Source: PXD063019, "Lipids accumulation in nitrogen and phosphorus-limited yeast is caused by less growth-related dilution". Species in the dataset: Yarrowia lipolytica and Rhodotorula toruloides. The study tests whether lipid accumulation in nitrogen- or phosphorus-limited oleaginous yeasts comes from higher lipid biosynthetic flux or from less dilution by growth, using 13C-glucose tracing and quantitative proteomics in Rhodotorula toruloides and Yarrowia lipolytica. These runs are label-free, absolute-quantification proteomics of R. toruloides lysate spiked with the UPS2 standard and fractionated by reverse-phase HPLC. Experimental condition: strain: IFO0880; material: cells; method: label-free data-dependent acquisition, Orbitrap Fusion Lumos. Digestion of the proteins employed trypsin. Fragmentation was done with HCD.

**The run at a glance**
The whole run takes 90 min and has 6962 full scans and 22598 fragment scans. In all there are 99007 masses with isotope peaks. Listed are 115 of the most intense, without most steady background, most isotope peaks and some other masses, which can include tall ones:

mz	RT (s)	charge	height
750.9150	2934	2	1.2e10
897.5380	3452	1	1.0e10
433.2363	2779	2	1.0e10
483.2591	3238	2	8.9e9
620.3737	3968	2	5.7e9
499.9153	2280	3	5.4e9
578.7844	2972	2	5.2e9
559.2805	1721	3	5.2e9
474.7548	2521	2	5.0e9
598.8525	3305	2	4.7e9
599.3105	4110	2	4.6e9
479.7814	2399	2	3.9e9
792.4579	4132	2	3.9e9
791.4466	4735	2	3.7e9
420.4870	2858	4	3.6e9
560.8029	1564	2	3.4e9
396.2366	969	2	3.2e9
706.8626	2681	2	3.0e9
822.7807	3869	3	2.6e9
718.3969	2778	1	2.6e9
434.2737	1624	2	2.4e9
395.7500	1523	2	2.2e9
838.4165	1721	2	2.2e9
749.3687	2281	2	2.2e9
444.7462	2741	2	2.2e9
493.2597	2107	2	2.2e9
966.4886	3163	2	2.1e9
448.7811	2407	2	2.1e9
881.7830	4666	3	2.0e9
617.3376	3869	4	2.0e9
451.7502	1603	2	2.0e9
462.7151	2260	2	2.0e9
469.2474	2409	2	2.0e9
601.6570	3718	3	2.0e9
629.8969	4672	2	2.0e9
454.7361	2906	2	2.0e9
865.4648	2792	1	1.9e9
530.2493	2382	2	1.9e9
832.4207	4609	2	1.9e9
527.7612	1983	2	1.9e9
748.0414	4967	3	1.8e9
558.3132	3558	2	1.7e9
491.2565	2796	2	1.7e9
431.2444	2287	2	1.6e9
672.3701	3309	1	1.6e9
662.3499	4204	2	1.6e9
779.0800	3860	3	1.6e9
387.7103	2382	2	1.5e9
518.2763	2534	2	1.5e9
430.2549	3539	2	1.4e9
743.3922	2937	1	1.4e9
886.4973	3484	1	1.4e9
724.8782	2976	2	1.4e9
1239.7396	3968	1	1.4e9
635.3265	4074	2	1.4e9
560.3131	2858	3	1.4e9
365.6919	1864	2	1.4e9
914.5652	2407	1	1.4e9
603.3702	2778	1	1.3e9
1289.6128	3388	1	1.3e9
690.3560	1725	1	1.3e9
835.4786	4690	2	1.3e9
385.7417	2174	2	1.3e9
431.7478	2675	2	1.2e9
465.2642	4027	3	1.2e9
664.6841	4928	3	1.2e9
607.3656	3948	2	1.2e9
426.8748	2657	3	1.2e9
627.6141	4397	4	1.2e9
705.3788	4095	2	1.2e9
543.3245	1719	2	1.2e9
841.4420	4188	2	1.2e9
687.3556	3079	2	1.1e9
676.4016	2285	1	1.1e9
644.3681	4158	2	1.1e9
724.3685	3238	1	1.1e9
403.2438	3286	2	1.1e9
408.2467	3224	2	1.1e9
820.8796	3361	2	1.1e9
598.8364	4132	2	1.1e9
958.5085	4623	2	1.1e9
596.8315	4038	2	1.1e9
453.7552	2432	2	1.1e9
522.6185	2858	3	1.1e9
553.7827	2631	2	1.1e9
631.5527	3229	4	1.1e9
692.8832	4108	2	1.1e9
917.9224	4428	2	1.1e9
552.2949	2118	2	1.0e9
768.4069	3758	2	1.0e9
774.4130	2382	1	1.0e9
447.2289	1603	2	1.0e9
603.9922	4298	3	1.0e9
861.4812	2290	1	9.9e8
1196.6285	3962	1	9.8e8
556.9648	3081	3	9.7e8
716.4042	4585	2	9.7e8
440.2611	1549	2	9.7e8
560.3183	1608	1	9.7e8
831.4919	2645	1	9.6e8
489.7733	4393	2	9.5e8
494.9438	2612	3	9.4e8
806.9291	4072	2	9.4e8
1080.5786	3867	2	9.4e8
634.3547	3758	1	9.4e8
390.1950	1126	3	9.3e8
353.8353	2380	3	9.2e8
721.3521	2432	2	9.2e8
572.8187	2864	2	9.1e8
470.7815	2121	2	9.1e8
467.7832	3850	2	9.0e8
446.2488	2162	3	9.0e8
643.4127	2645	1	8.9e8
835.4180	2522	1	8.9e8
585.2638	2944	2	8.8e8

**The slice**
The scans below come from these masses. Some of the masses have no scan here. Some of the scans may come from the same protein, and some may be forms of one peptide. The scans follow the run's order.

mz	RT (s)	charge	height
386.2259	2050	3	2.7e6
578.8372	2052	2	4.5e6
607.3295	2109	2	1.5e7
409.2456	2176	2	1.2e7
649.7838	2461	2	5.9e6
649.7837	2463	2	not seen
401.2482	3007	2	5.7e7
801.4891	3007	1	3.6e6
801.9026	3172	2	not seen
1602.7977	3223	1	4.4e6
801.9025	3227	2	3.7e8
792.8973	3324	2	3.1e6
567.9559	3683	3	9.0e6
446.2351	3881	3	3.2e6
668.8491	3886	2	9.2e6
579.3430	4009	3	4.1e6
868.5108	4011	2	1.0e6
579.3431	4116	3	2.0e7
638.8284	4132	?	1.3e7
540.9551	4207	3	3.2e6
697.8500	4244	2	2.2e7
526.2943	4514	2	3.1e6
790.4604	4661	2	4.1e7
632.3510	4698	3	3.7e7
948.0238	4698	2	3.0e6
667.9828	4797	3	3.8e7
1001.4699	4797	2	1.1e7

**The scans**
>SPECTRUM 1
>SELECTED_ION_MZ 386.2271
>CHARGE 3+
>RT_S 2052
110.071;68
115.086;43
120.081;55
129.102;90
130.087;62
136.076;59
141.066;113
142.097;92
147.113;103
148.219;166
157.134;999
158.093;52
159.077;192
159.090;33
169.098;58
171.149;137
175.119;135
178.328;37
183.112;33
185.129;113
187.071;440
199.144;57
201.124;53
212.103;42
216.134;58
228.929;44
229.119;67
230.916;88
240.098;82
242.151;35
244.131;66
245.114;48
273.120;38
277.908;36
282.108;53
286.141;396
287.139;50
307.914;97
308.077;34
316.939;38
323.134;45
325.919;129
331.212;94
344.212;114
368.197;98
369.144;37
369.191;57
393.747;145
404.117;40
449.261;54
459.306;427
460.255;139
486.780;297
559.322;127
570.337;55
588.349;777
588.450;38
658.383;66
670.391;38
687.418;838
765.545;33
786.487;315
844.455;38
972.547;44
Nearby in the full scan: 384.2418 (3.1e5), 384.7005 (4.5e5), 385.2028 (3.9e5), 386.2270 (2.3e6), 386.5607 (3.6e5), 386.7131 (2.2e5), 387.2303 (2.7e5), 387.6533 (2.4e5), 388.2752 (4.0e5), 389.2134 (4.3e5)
Top hit: AIGEVVEGVRK
Confidence in the match: 99%
Other contenders: none close
Ions assigned: {"a2": 157.134, "y6": 687.418, "y5": 588.349, "internal GE": 187.071, "y4": 459.306, "internal GEV": 286.141, "y7": 786.487, "y9²⁺": 486.780, "internal GE-CO": 159.077, "y7²⁺": 393.747, "internal VV-CO": 171.149, "y6²⁺": 344.212, "b2": 185.129, "y1": 147.113, "y1-H2O": 129.102, "internal EV": 229.119, "y1-NH3": 130.087, "internal VV": 199.144, "y5-H2O": 570.337, "y8-H2O²⁺": 449.261, "internal EV-CO": 201.124, "y9": 972.547, "y6-NH3": 670.391, "b3": 242.151}

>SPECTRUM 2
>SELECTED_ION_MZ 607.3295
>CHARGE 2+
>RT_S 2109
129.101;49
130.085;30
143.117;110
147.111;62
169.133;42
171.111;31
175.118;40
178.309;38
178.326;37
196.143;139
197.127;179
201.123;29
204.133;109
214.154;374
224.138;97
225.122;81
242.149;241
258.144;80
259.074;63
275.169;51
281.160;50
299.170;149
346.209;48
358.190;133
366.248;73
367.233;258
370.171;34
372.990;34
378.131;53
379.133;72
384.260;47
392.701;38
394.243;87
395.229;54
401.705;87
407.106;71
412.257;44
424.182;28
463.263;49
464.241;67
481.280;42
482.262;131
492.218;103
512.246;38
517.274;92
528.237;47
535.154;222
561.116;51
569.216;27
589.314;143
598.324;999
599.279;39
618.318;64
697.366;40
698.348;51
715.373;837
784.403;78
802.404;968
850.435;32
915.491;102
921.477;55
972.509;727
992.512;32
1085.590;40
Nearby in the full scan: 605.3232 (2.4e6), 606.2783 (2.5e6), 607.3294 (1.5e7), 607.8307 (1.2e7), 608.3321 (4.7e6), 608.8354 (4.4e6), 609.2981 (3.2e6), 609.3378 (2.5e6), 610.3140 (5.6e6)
Top hit: QLGISPTGNAAGK
Confidence in the match: 99%
Other contenders: none close
Ions assigned: {"p-H2O²⁺": 598.324, "y9": 802.404, "y8": 715.373, "y11": 972.509, "a2": 214.154, "b2": 242.149, "b3": 299.170, "y8²⁺": 358.190, "b5-NH3": 482.262, "internal LG-CO": 143.117, "y2": 204.133, "y10": 915.491, "b2-H2O": 224.138, "y6": 517.274, "y9²⁺": 401.705, "b4-H2O": 394.243, "b2-NH3": 225.122, "y3-NH3": 258.144, "y9-H2O": 784.403, "y7": 618.318, "y1": 147.111, "b10-H2O": 921.477, "b4-NH3": 395.229, "y3": 275.169, "y8-NH3": 698.348, "b3-H2O": 281.160, "y1-H2O": 129.101, "y4": 346.209, "a4": 384.260, "b4": 412.257, "b5-H2O": 481.280, "y8-H2O": 697.366, "y12": 1085.590, "internal PTGNAA": 512.246, "y9-H2O²⁺": 392.701, "internal PTGN": 370.171, "b11-H2O": 992.512, "b9-H2O": 850.435, "internal LG": 171.111, "y1-NH3": 130.085, "internal IS": 201.123}

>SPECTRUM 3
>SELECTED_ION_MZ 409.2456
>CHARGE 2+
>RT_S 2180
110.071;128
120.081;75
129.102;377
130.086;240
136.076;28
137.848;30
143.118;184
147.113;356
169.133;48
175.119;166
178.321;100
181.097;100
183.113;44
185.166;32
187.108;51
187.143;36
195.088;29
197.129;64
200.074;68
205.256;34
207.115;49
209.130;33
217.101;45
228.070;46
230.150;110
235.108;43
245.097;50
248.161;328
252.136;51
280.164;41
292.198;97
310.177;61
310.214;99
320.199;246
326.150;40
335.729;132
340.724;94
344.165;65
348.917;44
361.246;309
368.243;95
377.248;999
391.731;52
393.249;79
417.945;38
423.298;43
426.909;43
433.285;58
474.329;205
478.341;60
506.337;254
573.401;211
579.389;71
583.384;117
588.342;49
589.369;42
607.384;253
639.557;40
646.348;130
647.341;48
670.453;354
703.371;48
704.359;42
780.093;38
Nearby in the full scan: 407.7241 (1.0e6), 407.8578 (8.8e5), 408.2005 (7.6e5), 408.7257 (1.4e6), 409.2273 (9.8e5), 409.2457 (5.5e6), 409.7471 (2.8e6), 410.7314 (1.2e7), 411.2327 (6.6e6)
Top hit: M(+15.99)PVLLTK
Confidence in the match: 99%
Other contenders: none close
Ions assigned: {"p-CH4SO²⁺": 377.248, "y1-H2O": 129.102, "y1": 147.113, "y6": 670.453, "y2": 248.161, "y3": 361.246, "b5-CH4SO": 506.337, "b6-CH4SO": 607.384, "y1-NH3": 130.086, "y5": 573.401, "y4": 474.329, "y6²⁺": 335.729, "y2-H2O": 230.150, "b2-CH4SO": 181.097, "internal PVL": 310.214, "b4-CH4SO": 393.249, "b3": 344.165, "b2": 245.097, "a2": 217.101, "internal PVLL": 423.298, "b3-CH4SO": 280.164, "b3-H2O": 326.150}

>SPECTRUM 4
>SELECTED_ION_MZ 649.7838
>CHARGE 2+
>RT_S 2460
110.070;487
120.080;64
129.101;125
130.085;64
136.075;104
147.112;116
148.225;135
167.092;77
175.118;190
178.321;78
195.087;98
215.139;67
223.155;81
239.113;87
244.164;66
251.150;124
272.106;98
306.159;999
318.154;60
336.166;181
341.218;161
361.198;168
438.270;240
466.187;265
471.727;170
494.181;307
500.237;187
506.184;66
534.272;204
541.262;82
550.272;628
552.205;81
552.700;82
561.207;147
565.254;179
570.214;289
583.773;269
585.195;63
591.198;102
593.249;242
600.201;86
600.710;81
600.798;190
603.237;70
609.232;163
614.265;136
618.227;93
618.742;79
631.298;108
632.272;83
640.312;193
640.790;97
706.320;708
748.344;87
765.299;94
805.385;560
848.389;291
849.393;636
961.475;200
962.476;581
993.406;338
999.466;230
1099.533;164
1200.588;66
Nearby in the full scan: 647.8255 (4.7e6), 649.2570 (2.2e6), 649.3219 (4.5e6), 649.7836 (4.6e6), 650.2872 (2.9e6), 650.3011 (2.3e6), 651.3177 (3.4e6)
Top hit: AC(+125.05)GHVGDIDMR
Confidence in the match: 99%
Other contenders: none close
Ions assigned: {"y2": 306.159, "y6": 706.320, "y7": 805.385, "imm(H)": 110.070, "b9": 993.406, "b4": 494.181, "a4": 466.187, "b5": 593.249, "y9": 999.466, "y4": 534.272, "y1": 175.118, "y9²⁺": 500.237, "a5": 565.254, "y8²⁺": 471.727, "y10²⁺": 614.265, "a2": 272.106, "internal GH": 195.087, "b7": 765.299, "internal GH-CO": 167.092}

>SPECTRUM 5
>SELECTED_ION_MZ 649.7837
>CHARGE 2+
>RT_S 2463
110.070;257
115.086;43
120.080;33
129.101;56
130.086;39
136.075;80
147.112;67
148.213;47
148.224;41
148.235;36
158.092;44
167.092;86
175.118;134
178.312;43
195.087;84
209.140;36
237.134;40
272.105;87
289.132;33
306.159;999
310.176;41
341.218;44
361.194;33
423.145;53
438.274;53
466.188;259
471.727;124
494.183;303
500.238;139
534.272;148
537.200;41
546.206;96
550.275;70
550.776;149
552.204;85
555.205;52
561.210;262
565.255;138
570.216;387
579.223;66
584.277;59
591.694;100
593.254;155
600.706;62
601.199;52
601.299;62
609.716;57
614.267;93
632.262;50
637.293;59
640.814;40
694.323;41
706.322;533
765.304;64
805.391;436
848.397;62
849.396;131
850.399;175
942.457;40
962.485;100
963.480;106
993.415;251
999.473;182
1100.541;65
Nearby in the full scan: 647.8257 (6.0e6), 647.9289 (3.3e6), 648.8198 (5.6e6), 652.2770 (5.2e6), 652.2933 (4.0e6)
Same precursor as scan 4 and at about the same time. Shared peaks include scan 4's y2, y4, y6, y7, y8²⁺, y9, y9²⁺ and y10²⁺.
Top hit: AC(+125.05)GHVGDIDMR
Confidence in the match: 99%
Other contenders: none close
Ions assigned: {"y2": 306.159, "y6": 706.322, "y7": 805.391, "b4": 494.183, "a4": 466.188, "imm(H)": 110.070, "b9": 993.415, "y9": 999.473, "b5": 593.254, "y4": 534.272, "y9²⁺": 500.238, "a5": 565.255, "y1": 175.118, "y8²⁺": 471.727, "y10²⁺": 614.267, "a2": 272.105, "internal GH-CO": 167.092, "internal GH": 195.087, "b7": 765.304, "internal C(+125.05)GH": 423.145, "b6-H2O": 632.262, "y1-NH3": 158.092, "internal HV": 237.134, "y8": 942.457, "internal HV-CO": 209.140, "y2-NH3": 289.132}

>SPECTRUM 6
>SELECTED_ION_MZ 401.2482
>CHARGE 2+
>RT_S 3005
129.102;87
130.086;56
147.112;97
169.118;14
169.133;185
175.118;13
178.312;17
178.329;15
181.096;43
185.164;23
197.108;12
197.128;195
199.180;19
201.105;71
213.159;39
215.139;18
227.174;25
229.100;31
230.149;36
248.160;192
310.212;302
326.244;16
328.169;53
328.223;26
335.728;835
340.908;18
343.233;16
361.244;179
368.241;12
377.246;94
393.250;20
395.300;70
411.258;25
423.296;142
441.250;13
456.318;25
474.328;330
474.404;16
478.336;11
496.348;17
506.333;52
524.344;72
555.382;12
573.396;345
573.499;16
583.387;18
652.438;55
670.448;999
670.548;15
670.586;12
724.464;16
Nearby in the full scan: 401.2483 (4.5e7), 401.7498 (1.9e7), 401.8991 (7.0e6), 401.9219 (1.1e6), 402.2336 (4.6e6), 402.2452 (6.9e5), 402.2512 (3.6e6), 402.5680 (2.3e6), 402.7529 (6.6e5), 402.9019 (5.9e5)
Relative to scan 3, the neutral mass is about 15.99 Da lighter. The peaks in common include that scan's y1, y2, y3, y4, y5, y6 and y6²⁺. Moved by the same mass: scan 3's b2 to 229.100, b3 to 328.169.
Top hit: MPVLLTK
Confidence in the match: 99%
Other contenders: none close
Ions assigned: {"y6": 670.448, "y6²⁺": 335.728, "y5": 573.396, "y4": 474.328, "internal PVL": 310.212, "internal PV": 197.128, "y2": 248.160, "internal PV-CO": 169.133, "y3": 361.244, "internal PVLL": 423.296, "y1": 147.112, "y1-H2O": 129.102, "internal PVLLT": 524.344, "a2": 201.105, "y1-NH3": 130.086, "y6-H2O": 652.438, "b3": 328.169, "internal VL": 213.159, "y2-H2O": 230.149, "b2": 229.100, "internal LLT": 328.223, "internal LL": 227.174, "y4-H2O": 456.318, "internal VL-CO": 185.164, "internal LL-CO": 199.180, "internal LT": 215.139, "y3-H2O": 343.233, "internal VLL": 326.244, "b4": 441.250, "y5-H2O": 555.382}

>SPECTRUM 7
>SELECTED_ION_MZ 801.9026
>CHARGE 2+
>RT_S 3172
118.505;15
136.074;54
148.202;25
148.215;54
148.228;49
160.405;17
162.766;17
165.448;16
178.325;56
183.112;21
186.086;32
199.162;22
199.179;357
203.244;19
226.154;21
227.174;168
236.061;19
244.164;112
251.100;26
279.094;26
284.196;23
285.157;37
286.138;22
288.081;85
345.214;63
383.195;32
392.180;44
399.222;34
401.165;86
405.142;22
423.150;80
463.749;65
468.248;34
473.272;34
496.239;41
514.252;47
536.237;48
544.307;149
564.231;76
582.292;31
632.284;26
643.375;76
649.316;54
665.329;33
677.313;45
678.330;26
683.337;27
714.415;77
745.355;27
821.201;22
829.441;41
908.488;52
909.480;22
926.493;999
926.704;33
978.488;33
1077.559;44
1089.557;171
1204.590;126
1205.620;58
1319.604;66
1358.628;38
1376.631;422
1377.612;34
Top hit: LLGDDYPDAVAQTPK
Confidence in the match: 99%
Other contenders: none close
Ions assigned: {"y9": 926.493, "y13": 1376.631, "a2": 199.179, "y10": 1089.557, "b2": 227.174, "y5": 544.307, "y11": 1204.590, "y2": 244.164, "internal LGDD": 401.165, "internal GDD": 288.081, "y7": 714.415, "y6": 643.375, "y12": 1319.604, "y9²⁺": 463.749, "y3": 345.214, "a6": 649.316, "imm(Y)": 136.074, "y9-H2O": 908.488, "b5": 514.252, "b6": 677.313, "y8": 829.441, "b5-H2O": 496.239, "y13-H2O": 1358.628, "b4": 399.222, "y4": 473.272, "internal PDAV": 383.195, "y14²⁺": 745.355, "b3": 284.196, "y9-NH3": 909.480, "internal LGD": 286.138, "y2-H2O": 226.154}

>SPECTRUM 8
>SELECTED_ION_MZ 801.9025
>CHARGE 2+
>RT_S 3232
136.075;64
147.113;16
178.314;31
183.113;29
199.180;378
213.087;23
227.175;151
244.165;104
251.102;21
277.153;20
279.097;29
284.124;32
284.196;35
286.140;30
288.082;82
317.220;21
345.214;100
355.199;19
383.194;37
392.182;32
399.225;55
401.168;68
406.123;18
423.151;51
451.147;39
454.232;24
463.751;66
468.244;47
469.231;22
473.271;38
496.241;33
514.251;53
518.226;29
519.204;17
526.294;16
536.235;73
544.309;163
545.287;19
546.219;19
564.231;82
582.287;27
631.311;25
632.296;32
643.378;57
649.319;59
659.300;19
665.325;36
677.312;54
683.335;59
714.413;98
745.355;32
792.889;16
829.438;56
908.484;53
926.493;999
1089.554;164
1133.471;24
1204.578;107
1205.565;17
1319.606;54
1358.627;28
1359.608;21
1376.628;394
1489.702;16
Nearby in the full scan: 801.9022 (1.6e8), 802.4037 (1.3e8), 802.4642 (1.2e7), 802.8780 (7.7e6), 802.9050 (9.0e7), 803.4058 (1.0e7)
Same precursor as scan 7. The peaks in common include that scan's y8, y9, y9²⁺, y10, y11, y12, y13 and y14²⁺.
Top hit: LLGDDYPDAVAQTPK
Confidence in the match: 99%
Other contenders: none close
Ions assigned: {"y9": 926.493, "y13": 1376.628, "a2": 199.180, "y10": 1089.554, "y5": 544.309, "b2": 227.175, "y11": 1204.578, "y2": 244.165, "y3": 345.214, "y7": 714.413, "internal GDD": 288.082, "internal LGDD": 401.168, "y9²⁺": 463.751, "imm(Y)": 136.075, "a6": 649.319, "y6": 643.378, "y8": 829.438, "b4": 399.225, "b6": 677.312, "y12": 1319.606, "y9-H2O": 908.484, "b5": 514.251, "internal GDDY": 451.147, "y4": 473.271, "internal PDAV": 383.194, "b3": 284.196, "b5-H2O": 496.241, "y14²⁺": 745.355, "internal PDA": 284.124, "internal LGD": 286.140, "internal DY": 279.097, "y13-H2O": 1358.627, "internal PDAVAQ": 582.287, "internal PDAVA": 454.232, "internal PD": 213.087, "y13-NH3": 1359.608, "internal DY-CO": 251.102, "b6-H2O": 659.300, "y10²⁺": 545.287, "y14": 1489.702, "y5-H2O": 526.294, "y1": 147.113, "p-H2O²⁺": 792.889}

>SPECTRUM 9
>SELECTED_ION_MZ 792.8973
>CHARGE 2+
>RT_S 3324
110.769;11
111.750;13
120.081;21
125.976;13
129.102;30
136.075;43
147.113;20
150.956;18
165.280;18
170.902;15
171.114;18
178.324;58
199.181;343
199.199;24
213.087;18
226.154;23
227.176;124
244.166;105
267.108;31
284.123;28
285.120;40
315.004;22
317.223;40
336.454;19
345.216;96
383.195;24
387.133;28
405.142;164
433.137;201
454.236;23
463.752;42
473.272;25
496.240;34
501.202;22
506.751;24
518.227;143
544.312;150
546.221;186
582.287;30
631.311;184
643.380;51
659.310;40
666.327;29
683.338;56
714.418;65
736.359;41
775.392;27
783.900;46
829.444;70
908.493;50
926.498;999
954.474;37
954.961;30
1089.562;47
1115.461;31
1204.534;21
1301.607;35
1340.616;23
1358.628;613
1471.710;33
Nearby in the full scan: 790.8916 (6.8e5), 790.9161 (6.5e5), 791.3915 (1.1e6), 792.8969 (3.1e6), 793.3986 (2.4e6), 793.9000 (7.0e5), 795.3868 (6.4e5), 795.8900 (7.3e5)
Top hit: LLGD(-18.01)DYPDAVAQTPK
Confidence in the match: 45%
Other contenders: LLGDD(-18.01)YPDAVAQTPK (45%)
The fragments leave the site open.
Ions assigned (best match): {"y9": 926.498, "y13": 1358.628, "a2": 199.181, "internal GD(-18.01)DY": 433.137, "a6": 631.311, "y5": 544.312, "b2": 227.176, "y2": 244.166, "y3": 345.216, "y8": 829.444, "y7": 714.418, "y6": 643.380, "y9-H2O": 908.493, "y10": 1089.562, "p-H2O²⁺": 783.900, "imm(Y)": 136.075, "y9²⁺": 463.752, "y14²⁺": 736.359, "b6": 659.310, "y12": 1301.607, "b5": 496.240, "y14": 1471.710, "y1-H2O": 129.102, "internal PDAVAQ": 582.287, "internal PDA": 284.123, "y4": 473.272, "internal PDAV": 383.195, "y13-H2O": 1340.616, "y2-H2O": 226.154, "y1": 147.113, "internal PD": 213.087, "internal LG": 171.114}

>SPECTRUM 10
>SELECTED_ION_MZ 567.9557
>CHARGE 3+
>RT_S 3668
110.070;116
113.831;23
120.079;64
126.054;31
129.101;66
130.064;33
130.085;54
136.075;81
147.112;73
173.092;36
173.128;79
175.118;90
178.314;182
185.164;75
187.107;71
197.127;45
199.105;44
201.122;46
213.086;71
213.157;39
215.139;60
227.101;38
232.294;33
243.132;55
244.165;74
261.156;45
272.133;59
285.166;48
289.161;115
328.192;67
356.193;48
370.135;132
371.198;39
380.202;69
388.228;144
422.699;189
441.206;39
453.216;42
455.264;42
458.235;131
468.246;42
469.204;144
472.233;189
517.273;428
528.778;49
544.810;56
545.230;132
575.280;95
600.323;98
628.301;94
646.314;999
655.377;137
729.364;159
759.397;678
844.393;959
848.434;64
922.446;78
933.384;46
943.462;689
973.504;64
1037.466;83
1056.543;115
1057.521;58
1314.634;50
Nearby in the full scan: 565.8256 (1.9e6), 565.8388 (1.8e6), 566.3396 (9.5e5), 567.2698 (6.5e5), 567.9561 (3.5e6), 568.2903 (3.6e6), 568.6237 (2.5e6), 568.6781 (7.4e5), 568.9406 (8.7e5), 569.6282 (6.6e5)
Top hit: AGRPFAEDVLEEVNR
Confidence in the match: 99%
Other contenders: none close
Ions assigned: {"y5": 646.314, "b8": 844.393, "b9": 943.462, "y6": 759.397, "y4": 517.273, "b9²⁺": 472.233, "b8²⁺": 422.699, "b7": 729.364, "y3": 388.228, "y2": 289.161, "b10": 1056.543, "b6": 600.323, "y5-H2O": 628.301, "y1": 175.118, "internal VL-CO": 185.164, "y6²⁺": 380.202, "imm(F)": 120.079, "internal LE-CO": 215.139, "y2-NH3": 272.133, "internal LE": 243.132, "b12": 1314.634, "b10²⁺": 528.778, "b3": 285.166, "internal VL": 213.157}

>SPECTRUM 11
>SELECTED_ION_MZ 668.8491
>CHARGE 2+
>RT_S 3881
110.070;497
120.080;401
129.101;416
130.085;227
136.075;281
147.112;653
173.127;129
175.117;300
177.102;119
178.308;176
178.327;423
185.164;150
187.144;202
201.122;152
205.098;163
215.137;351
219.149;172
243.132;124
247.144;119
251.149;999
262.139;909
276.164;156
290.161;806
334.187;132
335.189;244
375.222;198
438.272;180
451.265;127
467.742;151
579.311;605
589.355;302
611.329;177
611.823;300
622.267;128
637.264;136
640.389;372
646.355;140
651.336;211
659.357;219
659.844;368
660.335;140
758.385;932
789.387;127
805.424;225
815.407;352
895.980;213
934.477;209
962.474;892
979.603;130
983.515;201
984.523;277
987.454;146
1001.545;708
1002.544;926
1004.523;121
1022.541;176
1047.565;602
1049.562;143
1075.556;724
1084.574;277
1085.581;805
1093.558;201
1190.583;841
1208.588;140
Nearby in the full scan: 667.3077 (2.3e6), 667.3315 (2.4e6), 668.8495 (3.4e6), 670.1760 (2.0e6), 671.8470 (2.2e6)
Top hit: MRELLDGFIDK
Confidence in the match: 99%
Other contenders: none close
Ions assigned: {"b6": 758.385, "y2": 262.139, "b8": 962.474, "b10": 1190.583, "y5²⁺": 290.161, "b9": 1075.556, "y1": 147.112, "y5": 579.311, "a9": 1047.565, "y1-H2O": 129.101, "imm(F)": 120.080, "p-H2O²⁺": 659.844, "b7": 815.407, "y1-NH3": 130.085, "a8": 934.477, "y3": 375.222, "p-NH3²⁺": 660.335}

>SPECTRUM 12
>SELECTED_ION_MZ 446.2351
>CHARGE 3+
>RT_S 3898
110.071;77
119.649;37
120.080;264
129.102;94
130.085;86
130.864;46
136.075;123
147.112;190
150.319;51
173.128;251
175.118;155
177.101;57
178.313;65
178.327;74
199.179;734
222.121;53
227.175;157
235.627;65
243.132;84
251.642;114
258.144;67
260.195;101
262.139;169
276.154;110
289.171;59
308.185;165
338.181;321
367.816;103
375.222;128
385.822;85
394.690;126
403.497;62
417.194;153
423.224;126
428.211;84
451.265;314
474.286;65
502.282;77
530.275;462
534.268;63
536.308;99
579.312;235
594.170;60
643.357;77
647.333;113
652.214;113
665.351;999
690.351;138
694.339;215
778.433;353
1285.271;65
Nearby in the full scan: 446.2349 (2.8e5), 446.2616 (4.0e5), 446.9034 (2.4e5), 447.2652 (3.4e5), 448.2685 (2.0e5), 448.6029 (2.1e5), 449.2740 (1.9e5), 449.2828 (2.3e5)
Same neutral mass as scan 11, at another charge and at about the same time. The peaks in common include that scan's y1, y2, y3 and y5.
Top hit: MRELLDGFIDK
Confidence in the match: 99%
Other contenders: none close
Ions assigned: {"b4": 530.275, "imm(F)": 120.080, "y5": 579.312, "y6": 694.339, "y1": 147.112, "y2": 262.139, "b3": 417.194, "y3": 375.222, "y1-H2O": 129.102, "y1-NH3": 130.085, "b5": 643.357, "a4": 502.282}

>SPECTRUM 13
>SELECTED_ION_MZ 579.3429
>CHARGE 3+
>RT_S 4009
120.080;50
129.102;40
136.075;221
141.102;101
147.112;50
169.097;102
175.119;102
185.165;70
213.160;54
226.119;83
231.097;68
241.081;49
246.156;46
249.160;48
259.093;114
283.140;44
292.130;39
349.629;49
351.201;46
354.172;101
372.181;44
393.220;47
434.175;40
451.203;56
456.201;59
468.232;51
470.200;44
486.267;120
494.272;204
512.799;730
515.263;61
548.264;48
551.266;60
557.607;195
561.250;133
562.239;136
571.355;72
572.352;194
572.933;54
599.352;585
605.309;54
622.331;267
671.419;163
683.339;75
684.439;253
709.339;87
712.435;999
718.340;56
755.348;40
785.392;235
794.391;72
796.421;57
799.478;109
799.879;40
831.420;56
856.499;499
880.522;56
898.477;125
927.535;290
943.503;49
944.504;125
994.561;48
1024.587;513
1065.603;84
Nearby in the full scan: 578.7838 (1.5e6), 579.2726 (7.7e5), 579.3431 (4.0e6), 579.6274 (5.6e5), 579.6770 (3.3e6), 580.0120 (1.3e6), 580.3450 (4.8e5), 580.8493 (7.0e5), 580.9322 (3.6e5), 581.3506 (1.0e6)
Top hit: RDTIIIPAGGAVNLAVR
Confidence in the match: 99%
Other contenders: none close
Ions assigned: {"b6": 712.435, "y11²⁺": 512.799, "b5": 599.352, "y11": 1024.587, "y9": 856.499, "y10": 927.535, "a6": 684.439, "y5": 572.352, "y6": 671.419, "b4": 486.267, "y8": 799.478, "internal PA": 169.097, "y1": 175.119, "internal PA-CO": 141.102, "b11": 1065.603, "internal PAG": 226.119, "a5": 571.355, "b8": 880.522, "b10": 994.561, "internal PAGG": 283.140}

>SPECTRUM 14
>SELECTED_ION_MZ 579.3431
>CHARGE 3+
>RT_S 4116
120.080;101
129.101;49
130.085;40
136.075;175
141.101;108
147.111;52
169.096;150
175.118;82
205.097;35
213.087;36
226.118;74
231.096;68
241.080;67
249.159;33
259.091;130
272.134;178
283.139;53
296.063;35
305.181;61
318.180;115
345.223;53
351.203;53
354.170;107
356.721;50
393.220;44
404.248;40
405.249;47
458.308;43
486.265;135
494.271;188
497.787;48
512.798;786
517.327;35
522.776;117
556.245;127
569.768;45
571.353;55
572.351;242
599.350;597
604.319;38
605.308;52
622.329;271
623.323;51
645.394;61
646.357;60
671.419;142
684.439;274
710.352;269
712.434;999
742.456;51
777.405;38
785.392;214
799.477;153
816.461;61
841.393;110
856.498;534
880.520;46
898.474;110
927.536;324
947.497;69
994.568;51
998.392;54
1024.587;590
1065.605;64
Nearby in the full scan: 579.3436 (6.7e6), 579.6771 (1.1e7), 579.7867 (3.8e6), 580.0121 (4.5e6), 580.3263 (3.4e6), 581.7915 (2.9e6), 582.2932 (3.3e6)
The same precursor as scan 13, but 2 min later. The peaks in common include scan 13's y1, y5, y6, y8, y9, y10, y11 and y11²⁺.
Top hit: RDTIIIPAGGAVNLAVR
Confidence in the match: 99%
Other contenders: none close
Ions assigned: {"b6": 712.434, "y11²⁺": 512.798, "b5": 599.350, "y11": 1024.587, "y9": 856.498, "y10": 927.536, "a6": 684.439, "y5": 572.351, "b2": 272.134, "y8": 799.477, "internal PA": 169.096, "y6": 671.419, "b4": 486.265, "internal PA-CO": 141.101, "y1": 175.118, "internal PAG": 226.118, "b11": 1065.605, "a5": 571.353, "internal PAGG": 283.139, "y3": 345.223, "b10": 994.568, "y7": 742.456, "b6²⁺": 356.721, "b10²⁺": 497.787, "b7²⁺": 405.249, "b8": 880.520, "y4": 458.308}

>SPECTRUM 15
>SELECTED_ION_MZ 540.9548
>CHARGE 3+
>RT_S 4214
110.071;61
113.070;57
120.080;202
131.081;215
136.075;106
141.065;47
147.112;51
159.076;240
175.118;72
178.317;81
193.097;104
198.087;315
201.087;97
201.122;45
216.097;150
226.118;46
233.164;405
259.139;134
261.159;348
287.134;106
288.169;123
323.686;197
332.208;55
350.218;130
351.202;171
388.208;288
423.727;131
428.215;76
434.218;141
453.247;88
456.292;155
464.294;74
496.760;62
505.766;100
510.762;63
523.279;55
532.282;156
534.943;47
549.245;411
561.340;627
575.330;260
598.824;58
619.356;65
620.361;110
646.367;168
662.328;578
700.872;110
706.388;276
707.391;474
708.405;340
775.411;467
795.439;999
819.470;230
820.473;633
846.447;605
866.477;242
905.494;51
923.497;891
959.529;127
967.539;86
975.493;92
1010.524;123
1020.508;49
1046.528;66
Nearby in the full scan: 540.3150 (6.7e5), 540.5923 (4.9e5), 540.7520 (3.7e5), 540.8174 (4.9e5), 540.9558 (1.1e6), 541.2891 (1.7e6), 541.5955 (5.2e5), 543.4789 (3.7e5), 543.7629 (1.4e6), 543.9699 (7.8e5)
Top hit: HVLPQAEALLDQMR
Confidence in the match: 99%
Other contenders: none close
Ions assigned: {"b8": 846.447, "y5": 662.328, "b7": 775.411, "y4": 549.245, "b7²⁺": 388.208, "b5": 575.330, "b6²⁺": 323.686, "b6": 646.367, "y3": 434.218, "b8²⁺": 423.727, "b3": 350.218, "b9": 959.529, "b5²⁺": 288.169, "y8": 975.493, "y1": 175.118, "y9": 1046.528, "imm(H)": 110.071, "b3-H2O": 332.208}

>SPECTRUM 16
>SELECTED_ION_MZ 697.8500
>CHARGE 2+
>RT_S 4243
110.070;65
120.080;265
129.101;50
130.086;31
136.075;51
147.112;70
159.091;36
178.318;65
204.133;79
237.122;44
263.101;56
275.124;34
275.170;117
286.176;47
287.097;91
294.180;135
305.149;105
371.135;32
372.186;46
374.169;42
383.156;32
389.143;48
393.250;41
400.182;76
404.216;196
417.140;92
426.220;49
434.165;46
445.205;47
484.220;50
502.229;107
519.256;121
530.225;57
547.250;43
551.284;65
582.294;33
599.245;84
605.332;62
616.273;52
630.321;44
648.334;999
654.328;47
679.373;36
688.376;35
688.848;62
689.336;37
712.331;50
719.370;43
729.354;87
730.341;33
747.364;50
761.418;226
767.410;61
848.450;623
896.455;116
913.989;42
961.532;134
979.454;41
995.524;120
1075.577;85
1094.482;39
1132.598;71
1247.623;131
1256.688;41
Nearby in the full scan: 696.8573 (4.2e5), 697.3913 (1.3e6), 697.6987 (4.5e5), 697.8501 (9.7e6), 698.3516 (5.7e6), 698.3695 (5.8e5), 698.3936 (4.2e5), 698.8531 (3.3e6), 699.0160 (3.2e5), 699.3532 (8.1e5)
Top hit: FN(+0.98)GNLSIPFEAGK
Confidence in the match: 99%
Other contenders: none close
Ions assigned: {"y6": 648.334, "y8": 848.450, "imm(F)": 120.080, "y7": 761.418, "y4": 404.216, "y9": 961.532, "y12": 1247.623, "a5": 519.256, "y3": 275.170, "internal PFEAG": 502.229, "b4-NH3": 417.140, "internal N(+0.98)GN": 287.097, "b7-H2O": 729.354, "y10": 1075.577, "y2": 204.133, "internal N(+0.98)GNL": 400.182, "y11": 1132.598, "y1": 147.112, "y5": 551.284, "p-H2O²⁺": 688.848, "b5-NH3": 530.225, "b2": 263.101, "b6-H2O": 616.273, "b7": 747.364, "y1-H2O": 129.101, "internal PFEA": 445.205, "internal GNLS": 372.186, "b4": 434.165, "y6-H2O": 630.321, "a7": 719.370, "b5": 547.250, "internal PFE": 374.169, "p-NH3²⁺": 689.336, "b7-NH3": 730.341, "y1-NH3": 130.086}

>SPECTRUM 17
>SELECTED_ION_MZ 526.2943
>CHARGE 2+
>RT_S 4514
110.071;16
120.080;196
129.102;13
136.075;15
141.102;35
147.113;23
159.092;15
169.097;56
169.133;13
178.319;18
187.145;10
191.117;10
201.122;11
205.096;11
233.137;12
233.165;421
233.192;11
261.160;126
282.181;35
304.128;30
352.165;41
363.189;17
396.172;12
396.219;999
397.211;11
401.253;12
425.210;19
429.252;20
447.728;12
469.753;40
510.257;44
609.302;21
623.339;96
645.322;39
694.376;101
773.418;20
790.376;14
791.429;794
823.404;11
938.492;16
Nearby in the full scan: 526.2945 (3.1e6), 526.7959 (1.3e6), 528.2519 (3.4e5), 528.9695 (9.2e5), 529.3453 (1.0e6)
Top hit: LFPALFTDK
Confidence in the match: 99%
Other contenders: none close
Ions assigned: {"y7²⁺": 396.219, "y7": 791.429, "a2": 233.165, "imm(F)": 120.080, "b2": 261.160, "y6": 694.376, "y5": 623.339, "internal PA": 169.097, "y4": 510.257, "y8²⁺": 469.753, "internal PALFTD": 645.322, "internal PA-CO": 141.102, "internal PAL": 282.181, "y1": 147.113, "y7-H2O": 773.418, "b4": 429.252, "y3": 363.189, "y8": 938.492, "y1-H2O": 129.102, "a4": 401.253}

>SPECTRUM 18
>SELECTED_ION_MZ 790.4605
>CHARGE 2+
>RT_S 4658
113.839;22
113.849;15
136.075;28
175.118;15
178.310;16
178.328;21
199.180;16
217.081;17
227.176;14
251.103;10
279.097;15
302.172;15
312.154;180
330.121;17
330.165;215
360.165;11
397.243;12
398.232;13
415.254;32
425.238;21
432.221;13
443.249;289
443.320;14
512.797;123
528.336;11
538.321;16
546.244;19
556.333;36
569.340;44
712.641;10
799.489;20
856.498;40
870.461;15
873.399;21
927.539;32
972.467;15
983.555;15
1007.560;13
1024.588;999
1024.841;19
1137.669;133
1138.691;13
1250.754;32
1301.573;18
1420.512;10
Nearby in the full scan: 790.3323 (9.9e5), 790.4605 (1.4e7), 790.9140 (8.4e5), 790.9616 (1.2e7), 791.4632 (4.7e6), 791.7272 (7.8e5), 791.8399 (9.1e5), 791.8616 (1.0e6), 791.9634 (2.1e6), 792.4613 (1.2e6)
Against scan 13, this peptide measures about 156.10 Da lighter. The peaks in common include that scan's y1, y9, y10, y11 and y11²⁺. Moved by the same mass: scan 13's b4 to 330.165 (b3 here), b5 to 443.249 (b4 here), b6 to 556.333 (b5 here).
Top hit: DTIIIPAGGAVNLAVR
Confidence in the match: 99%
Other contenders: none close
Ions assigned: {"y11": 1024.588, "b4": 443.249, "b3": 330.165, "b3-H2O": 312.154, "y12": 1137.669, "y11²⁺": 512.797, "y12²⁺": 569.340, "y9": 856.498, "b5": 556.333, "y13": 1250.754, "y10": 927.539, "a4": 415.254, "b4-H2O": 425.238, "b2": 217.081, "internal II-CO": 199.180, "b5-H2O": 538.321, "y1": 175.118, "a3": 302.172, "internal II": 227.176, "y11-NH3": 1007.560, "a5": 528.336}

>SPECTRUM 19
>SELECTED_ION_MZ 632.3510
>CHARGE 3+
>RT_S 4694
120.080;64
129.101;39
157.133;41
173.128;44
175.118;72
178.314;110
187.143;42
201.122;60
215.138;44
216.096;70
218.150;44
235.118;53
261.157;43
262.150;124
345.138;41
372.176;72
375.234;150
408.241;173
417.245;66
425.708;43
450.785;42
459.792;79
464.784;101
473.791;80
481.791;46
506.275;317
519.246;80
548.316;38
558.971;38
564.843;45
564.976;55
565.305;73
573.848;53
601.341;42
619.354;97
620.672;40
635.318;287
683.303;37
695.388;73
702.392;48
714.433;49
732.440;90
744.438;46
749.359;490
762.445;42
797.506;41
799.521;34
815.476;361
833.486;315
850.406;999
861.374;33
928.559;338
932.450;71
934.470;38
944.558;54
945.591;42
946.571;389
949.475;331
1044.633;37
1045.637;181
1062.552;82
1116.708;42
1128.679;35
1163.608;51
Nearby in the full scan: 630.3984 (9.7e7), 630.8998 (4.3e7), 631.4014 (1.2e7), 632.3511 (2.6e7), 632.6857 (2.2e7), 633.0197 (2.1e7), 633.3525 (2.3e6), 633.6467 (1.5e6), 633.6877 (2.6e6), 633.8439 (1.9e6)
Top hit: IAPHTVITLVTNEMISR
Confidence in the match: 99%
Other contenders: none close
Ions assigned: {"y7": 850.406, "y6": 749.359, "b9": 946.571, "b8-H2O": 815.476, "b9-H2O": 928.559, "y8": 949.475, "y4": 506.275, "b8": 833.486, "y5": 635.318, "b10": 1045.637, "b8-H2O²⁺": 408.241, "y3": 375.234, "y2": 262.150, "b9-H2O²⁺": 464.784, "b6": 619.354, "b7": 732.440, "y9": 1062.552, "b9²⁺": 473.791, "b13²⁺": 695.388, "y1": 175.118, "y8-NH3": 932.450, "internal TN": 216.096, "b8²⁺": 417.245, "internal TV": 201.122, "internal PH": 235.118, "b11²⁺": 573.848, "y10": 1163.608, "b7-H2O": 714.433, "b11-H2O²⁺": 564.843, "internal IT": 215.138, "internal TV-CO": 173.128, "y7²⁺": 425.708, "b6-H2O": 601.341, "internal IT-CO": 187.143, "a2": 157.133, "internal TNE": 345.138, "internal PHTVI": 548.316, "b11-H2O": 1128.679}

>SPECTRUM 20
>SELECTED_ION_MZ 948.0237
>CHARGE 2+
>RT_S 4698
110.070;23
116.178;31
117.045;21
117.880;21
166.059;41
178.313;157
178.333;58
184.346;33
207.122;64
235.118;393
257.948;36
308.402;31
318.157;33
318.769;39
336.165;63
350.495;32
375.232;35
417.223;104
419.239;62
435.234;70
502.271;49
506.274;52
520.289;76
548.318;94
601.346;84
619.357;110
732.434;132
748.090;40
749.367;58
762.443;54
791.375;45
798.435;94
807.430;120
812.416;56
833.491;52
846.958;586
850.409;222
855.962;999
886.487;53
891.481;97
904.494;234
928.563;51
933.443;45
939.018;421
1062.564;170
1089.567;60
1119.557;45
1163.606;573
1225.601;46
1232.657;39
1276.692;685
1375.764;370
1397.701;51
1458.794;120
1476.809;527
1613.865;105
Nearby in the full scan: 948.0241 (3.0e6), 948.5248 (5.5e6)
The same neutral mass as scan 19, in a different charge state and at about the same time. Recurring here: that scan's b7, b8, y3, y4, y6, y7, y9 and y10.
Top hit: IAPHTVITLVTNEMISR
Confidence in the match: 99%
Other contenders: none close
Ions assigned: {"y15²⁺": 855.962, "y11": 1276.692, "y15-H2O²⁺": 846.958, "y10": 1163.606, "y13": 1476.809, "p-H2O²⁺": 939.018, "internal PH": 235.118, "y12": 1375.764, "y7": 850.409, "y9": 1062.564, "b7": 732.434, "y14²⁺": 807.430, "y13-H2O": 1458.794, "b6": 619.357, "y14": 1613.865, "y16²⁺": 891.481, "internal PHTVI": 548.318, "y14-H2O²⁺": 798.435, "b6-H2O": 601.346, "b5": 520.289, "internal PHTV": 435.234, "internal PH-CO": 207.122, "internal PHT": 336.165, "b4": 419.239, "y6": 749.367, "y4": 506.274, "b8": 833.491, "b9-H2O": 928.563, "b5-H2O": 502.271, "y3": 375.232, "internal PHT-H2O": 318.157, "imm(H)": 110.070}

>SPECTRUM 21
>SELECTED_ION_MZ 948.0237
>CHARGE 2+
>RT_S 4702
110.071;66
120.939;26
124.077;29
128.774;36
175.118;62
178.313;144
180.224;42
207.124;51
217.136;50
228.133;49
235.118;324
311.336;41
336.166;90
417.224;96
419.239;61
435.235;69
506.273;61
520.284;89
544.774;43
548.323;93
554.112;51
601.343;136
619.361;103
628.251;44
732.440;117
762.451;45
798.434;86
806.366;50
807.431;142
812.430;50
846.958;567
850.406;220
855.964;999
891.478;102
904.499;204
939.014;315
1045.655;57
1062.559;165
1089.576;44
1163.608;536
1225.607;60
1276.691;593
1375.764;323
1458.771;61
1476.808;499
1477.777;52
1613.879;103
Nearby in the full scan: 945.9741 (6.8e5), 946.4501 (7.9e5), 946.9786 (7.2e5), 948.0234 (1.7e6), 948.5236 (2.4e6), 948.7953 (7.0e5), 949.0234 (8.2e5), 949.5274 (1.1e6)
The same precursor as scan 20 and at about the same time. Recurring here: that scan's y10, y11, y12, y13, y14, y14²⁺, y15²⁺ and y16²⁺.
Top hit: IAPHTVITLVTNEMISR
Confidence in the match: 99%
Other contenders: none close
Ions assigned: {"y15²⁺": 855.964, "y11": 1276.691, "y15-H2O²⁺": 846.958, "y10": 1163.608, "y13": 1476.808, "internal PH": 235.118, "y12": 1375.764, "p-H2O²⁺": 939.014, "y7": 850.406, "y9": 1062.559, "y14²⁺": 807.431, "b6-H2O": 601.343, "b7": 732.440, "y14": 1613.879, "b6": 619.361, "y16²⁺": 891.478, "internal PHT": 336.166, "b5": 520.284, "y14-H2O²⁺": 798.434, "internal PHTV": 435.235, "imm(H)": 110.071, "y1": 175.118, "b4": 419.239, "y4": 506.273, "y13-H2O": 1458.771, "b10": 1045.655, "internal PH-CO": 207.124}

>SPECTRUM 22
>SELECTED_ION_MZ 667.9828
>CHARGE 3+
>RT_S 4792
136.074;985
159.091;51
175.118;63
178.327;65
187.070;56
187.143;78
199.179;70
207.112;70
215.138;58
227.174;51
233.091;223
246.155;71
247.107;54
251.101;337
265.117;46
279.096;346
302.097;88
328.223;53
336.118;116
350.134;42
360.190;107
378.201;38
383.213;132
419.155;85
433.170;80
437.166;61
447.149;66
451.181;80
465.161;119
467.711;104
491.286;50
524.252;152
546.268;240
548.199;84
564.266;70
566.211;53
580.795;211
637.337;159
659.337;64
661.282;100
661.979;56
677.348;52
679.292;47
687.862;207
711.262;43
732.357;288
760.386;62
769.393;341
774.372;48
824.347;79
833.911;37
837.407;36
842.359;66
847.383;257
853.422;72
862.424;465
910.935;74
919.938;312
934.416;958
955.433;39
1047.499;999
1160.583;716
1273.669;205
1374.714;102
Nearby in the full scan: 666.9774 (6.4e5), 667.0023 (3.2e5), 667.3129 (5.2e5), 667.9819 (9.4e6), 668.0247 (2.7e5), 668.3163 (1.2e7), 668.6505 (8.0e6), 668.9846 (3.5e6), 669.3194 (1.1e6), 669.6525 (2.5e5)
Top hit: YDGEYTIILSDWYHAR
Confidence in the match: 99%
Other contenders: none close
Ions assigned: {"y8": 1047.499, "imm(Y)": 136.074, "y7": 934.416, "y9": 1160.583, "y14²⁺": 862.424, "b2": 279.096, "y12²⁺": 769.393, "a2": 251.101, "y15²⁺": 919.938, "y5": 732.357, "y6": 847.383, "y9²⁺": 580.795, "y11²⁺": 687.862, "y10": 1273.669, "y10²⁺": 637.337, "y8²⁺": 524.252, "y3": 383.213, "b4": 465.161, "b3": 336.118, "internal YTI-H2O": 360.190, "y7²⁺": 467.711, "y11": 1374.714, "internal DGE": 302.097, "internal GEYT": 451.181, "b7-H2O": 824.347, "internal TI-CO": 187.143, "y15-H2O²⁺": 910.935, "y14-H2O²⁺": 853.422, "y2": 246.155, "internal II-CO": 199.179, "b4-H2O": 447.149, "b7": 842.359, "y1": 175.118, "y12-H2O²⁺": 760.386, "a4": 437.166, "internal TI": 215.138, "p-H2O³⁺": 661.979, "internal GE": 187.070, "internal YT-H2O": 247.107, "internal TII": 328.223, "imm(W)": 159.091, "internal II": 227.174, "internal YTII": 491.286, "internal YT": 265.117, "b6-H2O": 711.262, "internal GEY": 350.134, "b8": 955.433, "internal YTI": 378.201, "y13²⁺": 833.911}

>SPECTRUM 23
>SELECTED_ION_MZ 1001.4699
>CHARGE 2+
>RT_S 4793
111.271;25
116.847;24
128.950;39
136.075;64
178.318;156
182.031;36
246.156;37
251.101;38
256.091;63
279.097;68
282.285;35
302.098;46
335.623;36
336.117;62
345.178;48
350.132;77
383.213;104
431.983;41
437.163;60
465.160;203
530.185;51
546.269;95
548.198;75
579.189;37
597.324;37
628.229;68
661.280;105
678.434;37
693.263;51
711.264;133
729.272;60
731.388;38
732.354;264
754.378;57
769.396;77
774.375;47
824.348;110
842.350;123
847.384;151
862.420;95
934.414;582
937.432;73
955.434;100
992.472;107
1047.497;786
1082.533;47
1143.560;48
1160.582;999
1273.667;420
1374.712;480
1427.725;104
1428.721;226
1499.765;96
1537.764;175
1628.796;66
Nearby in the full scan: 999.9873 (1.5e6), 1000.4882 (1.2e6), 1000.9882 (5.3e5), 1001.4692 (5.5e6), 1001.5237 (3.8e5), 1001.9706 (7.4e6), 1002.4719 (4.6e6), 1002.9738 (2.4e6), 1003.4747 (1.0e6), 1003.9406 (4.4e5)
The same neutral mass as scan 22, in a different charge state and at about the same time. Shared peaks include that scan's y6, y7, y8, y9, y10, y11, y12²⁺ and y14²⁺.
Top hit: YDGEYTIILSDWYHAR
Confidence in the match: 99%
Other contenders: none close
Ions assigned: {"y9": 1160.582, "y8": 1047.497, "y7": 934.414, "y11": 1374.712, "y10": 1273.667, "y5": 732.354, "b4": 465.160, "y12": 1537.764, "y6": 847.384, "b6-H2O": 711.264, "b7": 842.350, "b7-H2O": 824.348, "p-H2O²⁺": 992.472, "y3": 383.213, "b8": 955.434, "y14²⁺": 862.420, "y4": 546.269, "internal GEY": 350.132, "y12²⁺": 769.396, "b8-H2O": 937.432, "b2": 279.097, "b5": 628.229, "imm(Y)": 136.075, "b3": 336.117, "b6": 729.272, "a4": 437.163, "y9-NH3": 1143.560, "internal DGE": 302.098, "a2": 251.101, "y2": 246.156}

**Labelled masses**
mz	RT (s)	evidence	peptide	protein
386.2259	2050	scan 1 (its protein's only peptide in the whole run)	AIGEVVEGVRK	BY PROTMAP: gi|342320947|gb|EGU12885.1| Proteophosphoglycan ppg4 [Rhodotorula glutinis ATCC 204091] (A0A0K3CED0) (rests on one peptide)
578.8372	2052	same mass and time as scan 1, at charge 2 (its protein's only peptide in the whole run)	AIGEVVEGVRK	BY PROTMAP: gi|342320947|gb|EGU12885.1| Proteophosphoglycan ppg4 [Rhodotorula glutinis ATCC 204091] (A0A0K3CED0) (rests on one peptide)
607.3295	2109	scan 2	QLGISPTGNAAGK	Laccase (A0A2T0A206)
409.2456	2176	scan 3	M(+15.99)PVLLTK	RHTO0S18e00474g1_1 (A0A061BEP9)
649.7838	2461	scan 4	AC(+125.05)GHVGDIDMR	RHTO0S18e00474g1_1 (A0A061BEP9)
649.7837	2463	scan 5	AC(+125.05)GHVGDIDMR	RHTO0S18e00474g1_1 (A0A061BEP9)
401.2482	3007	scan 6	MPVLLTK	RHTO0S18e00474g1_1 (A0A061BEP9)
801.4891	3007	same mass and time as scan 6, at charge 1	MPVLLTK	RHTO0S18e00474g1_1 (A0A061BEP9)
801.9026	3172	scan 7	LLGDDYPDAVAQTPK	RHTO0S18e00474g1_1 (A0A061BEP9)
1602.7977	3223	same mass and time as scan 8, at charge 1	LLGDDYPDAVAQTPK	RHTO0S18e00474g1_1 (A0A061BEP9)
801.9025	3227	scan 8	LLGDDYPDAVAQTPK	RHTO0S18e00474g1_1 (A0A061BEP9)
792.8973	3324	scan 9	LLGD(-18.01)DYPDAVAQTPK (site uncertain)	RHTO0S18e00474g1_1 (A0A061BEP9)
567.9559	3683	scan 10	AGRPFAEDVLEEVNR	Man1-Src1p-C-terminal domain-domain containing protein (A0A0K3CDL7)
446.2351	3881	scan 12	MRELLDGFIDK	RHTO0S18e00474g1_1 (A0A061BEP9)
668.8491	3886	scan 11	MRELLDGFIDK	RHTO0S18e00474g1_1 (A0A061BEP9)
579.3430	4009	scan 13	RDTIIIPAGGAVNLAVR	Laccase (A0A2T0A206)
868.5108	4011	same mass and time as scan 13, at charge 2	RDTIIIPAGGAVNLAVR	Laccase (A0A2T0A206)
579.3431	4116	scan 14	RDTIIIPAGGAVNLAVR	Laccase (A0A2T0A206)
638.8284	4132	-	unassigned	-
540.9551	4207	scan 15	HVLPQAEALLDQMR	Man1-Src1p-C-terminal domain-domain containing protein (A0A0K3CDL7)
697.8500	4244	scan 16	FN(+0.98)GNLSIPFEAGK	Laccase (A0A2T0A206)
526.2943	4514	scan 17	LFPALFTDK	RHTO0S18e00474g1_1 (A0A061BEP9)
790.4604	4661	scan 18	DTIIIPAGGAVNLAVR	Laccase (A0A2T0A206)
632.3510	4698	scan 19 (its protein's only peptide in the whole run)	IAPHTVITLVTNEMISR	BY PROTMAP: gi|647396241|emb|CDR38265.1| RHTO0S03e07118g1_1 [Rhodosporidium toruloides] (A0A0K3C7A7) (rests on one peptide)
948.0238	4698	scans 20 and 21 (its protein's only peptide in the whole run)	IAPHTVITLVTNEMISR	BY PROTMAP: gi|647396241|emb|CDR38265.1| RHTO0S03e07118g1_1 [Rhodosporidium toruloides] (A0A0K3C7A7) (rests on one peptide)
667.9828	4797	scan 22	YDGEYTIILSDWYHAR	Laccase (A0A2T0A206)
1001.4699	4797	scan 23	YDGEYTIILSDWYHAR	Laccase (A0A2T0A206)

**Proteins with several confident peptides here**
- Scans 2, 13, 14, 16, 18, 22 and 23: 5 peptides of Laccase (AAT19DRAFT_9364, A0A2T0A206). These scans cover residues 149-164, 207-219, 463-479 and 527-539 of its 633 residues.
- Scans 3, 4, 5, 6, 7, 8, 9, 11, 12 and 17: 5 peptides of RHTO0S18e00474g1_1 (RHTO0S_18e00474g, A0A061BEP9). These scans cover residues 19-25, 86-96, 124-134, 288-296 and 328-342 of its 403 residues.
- Scans 10 and 15: 2 peptides of Man1-Src1p-C-terminal domain-domain containing protein (FGENESH: predicted gene_7.45, A0A0K3CDL7). These scans cover residues 49-62 and 655-669 of its 875 residues.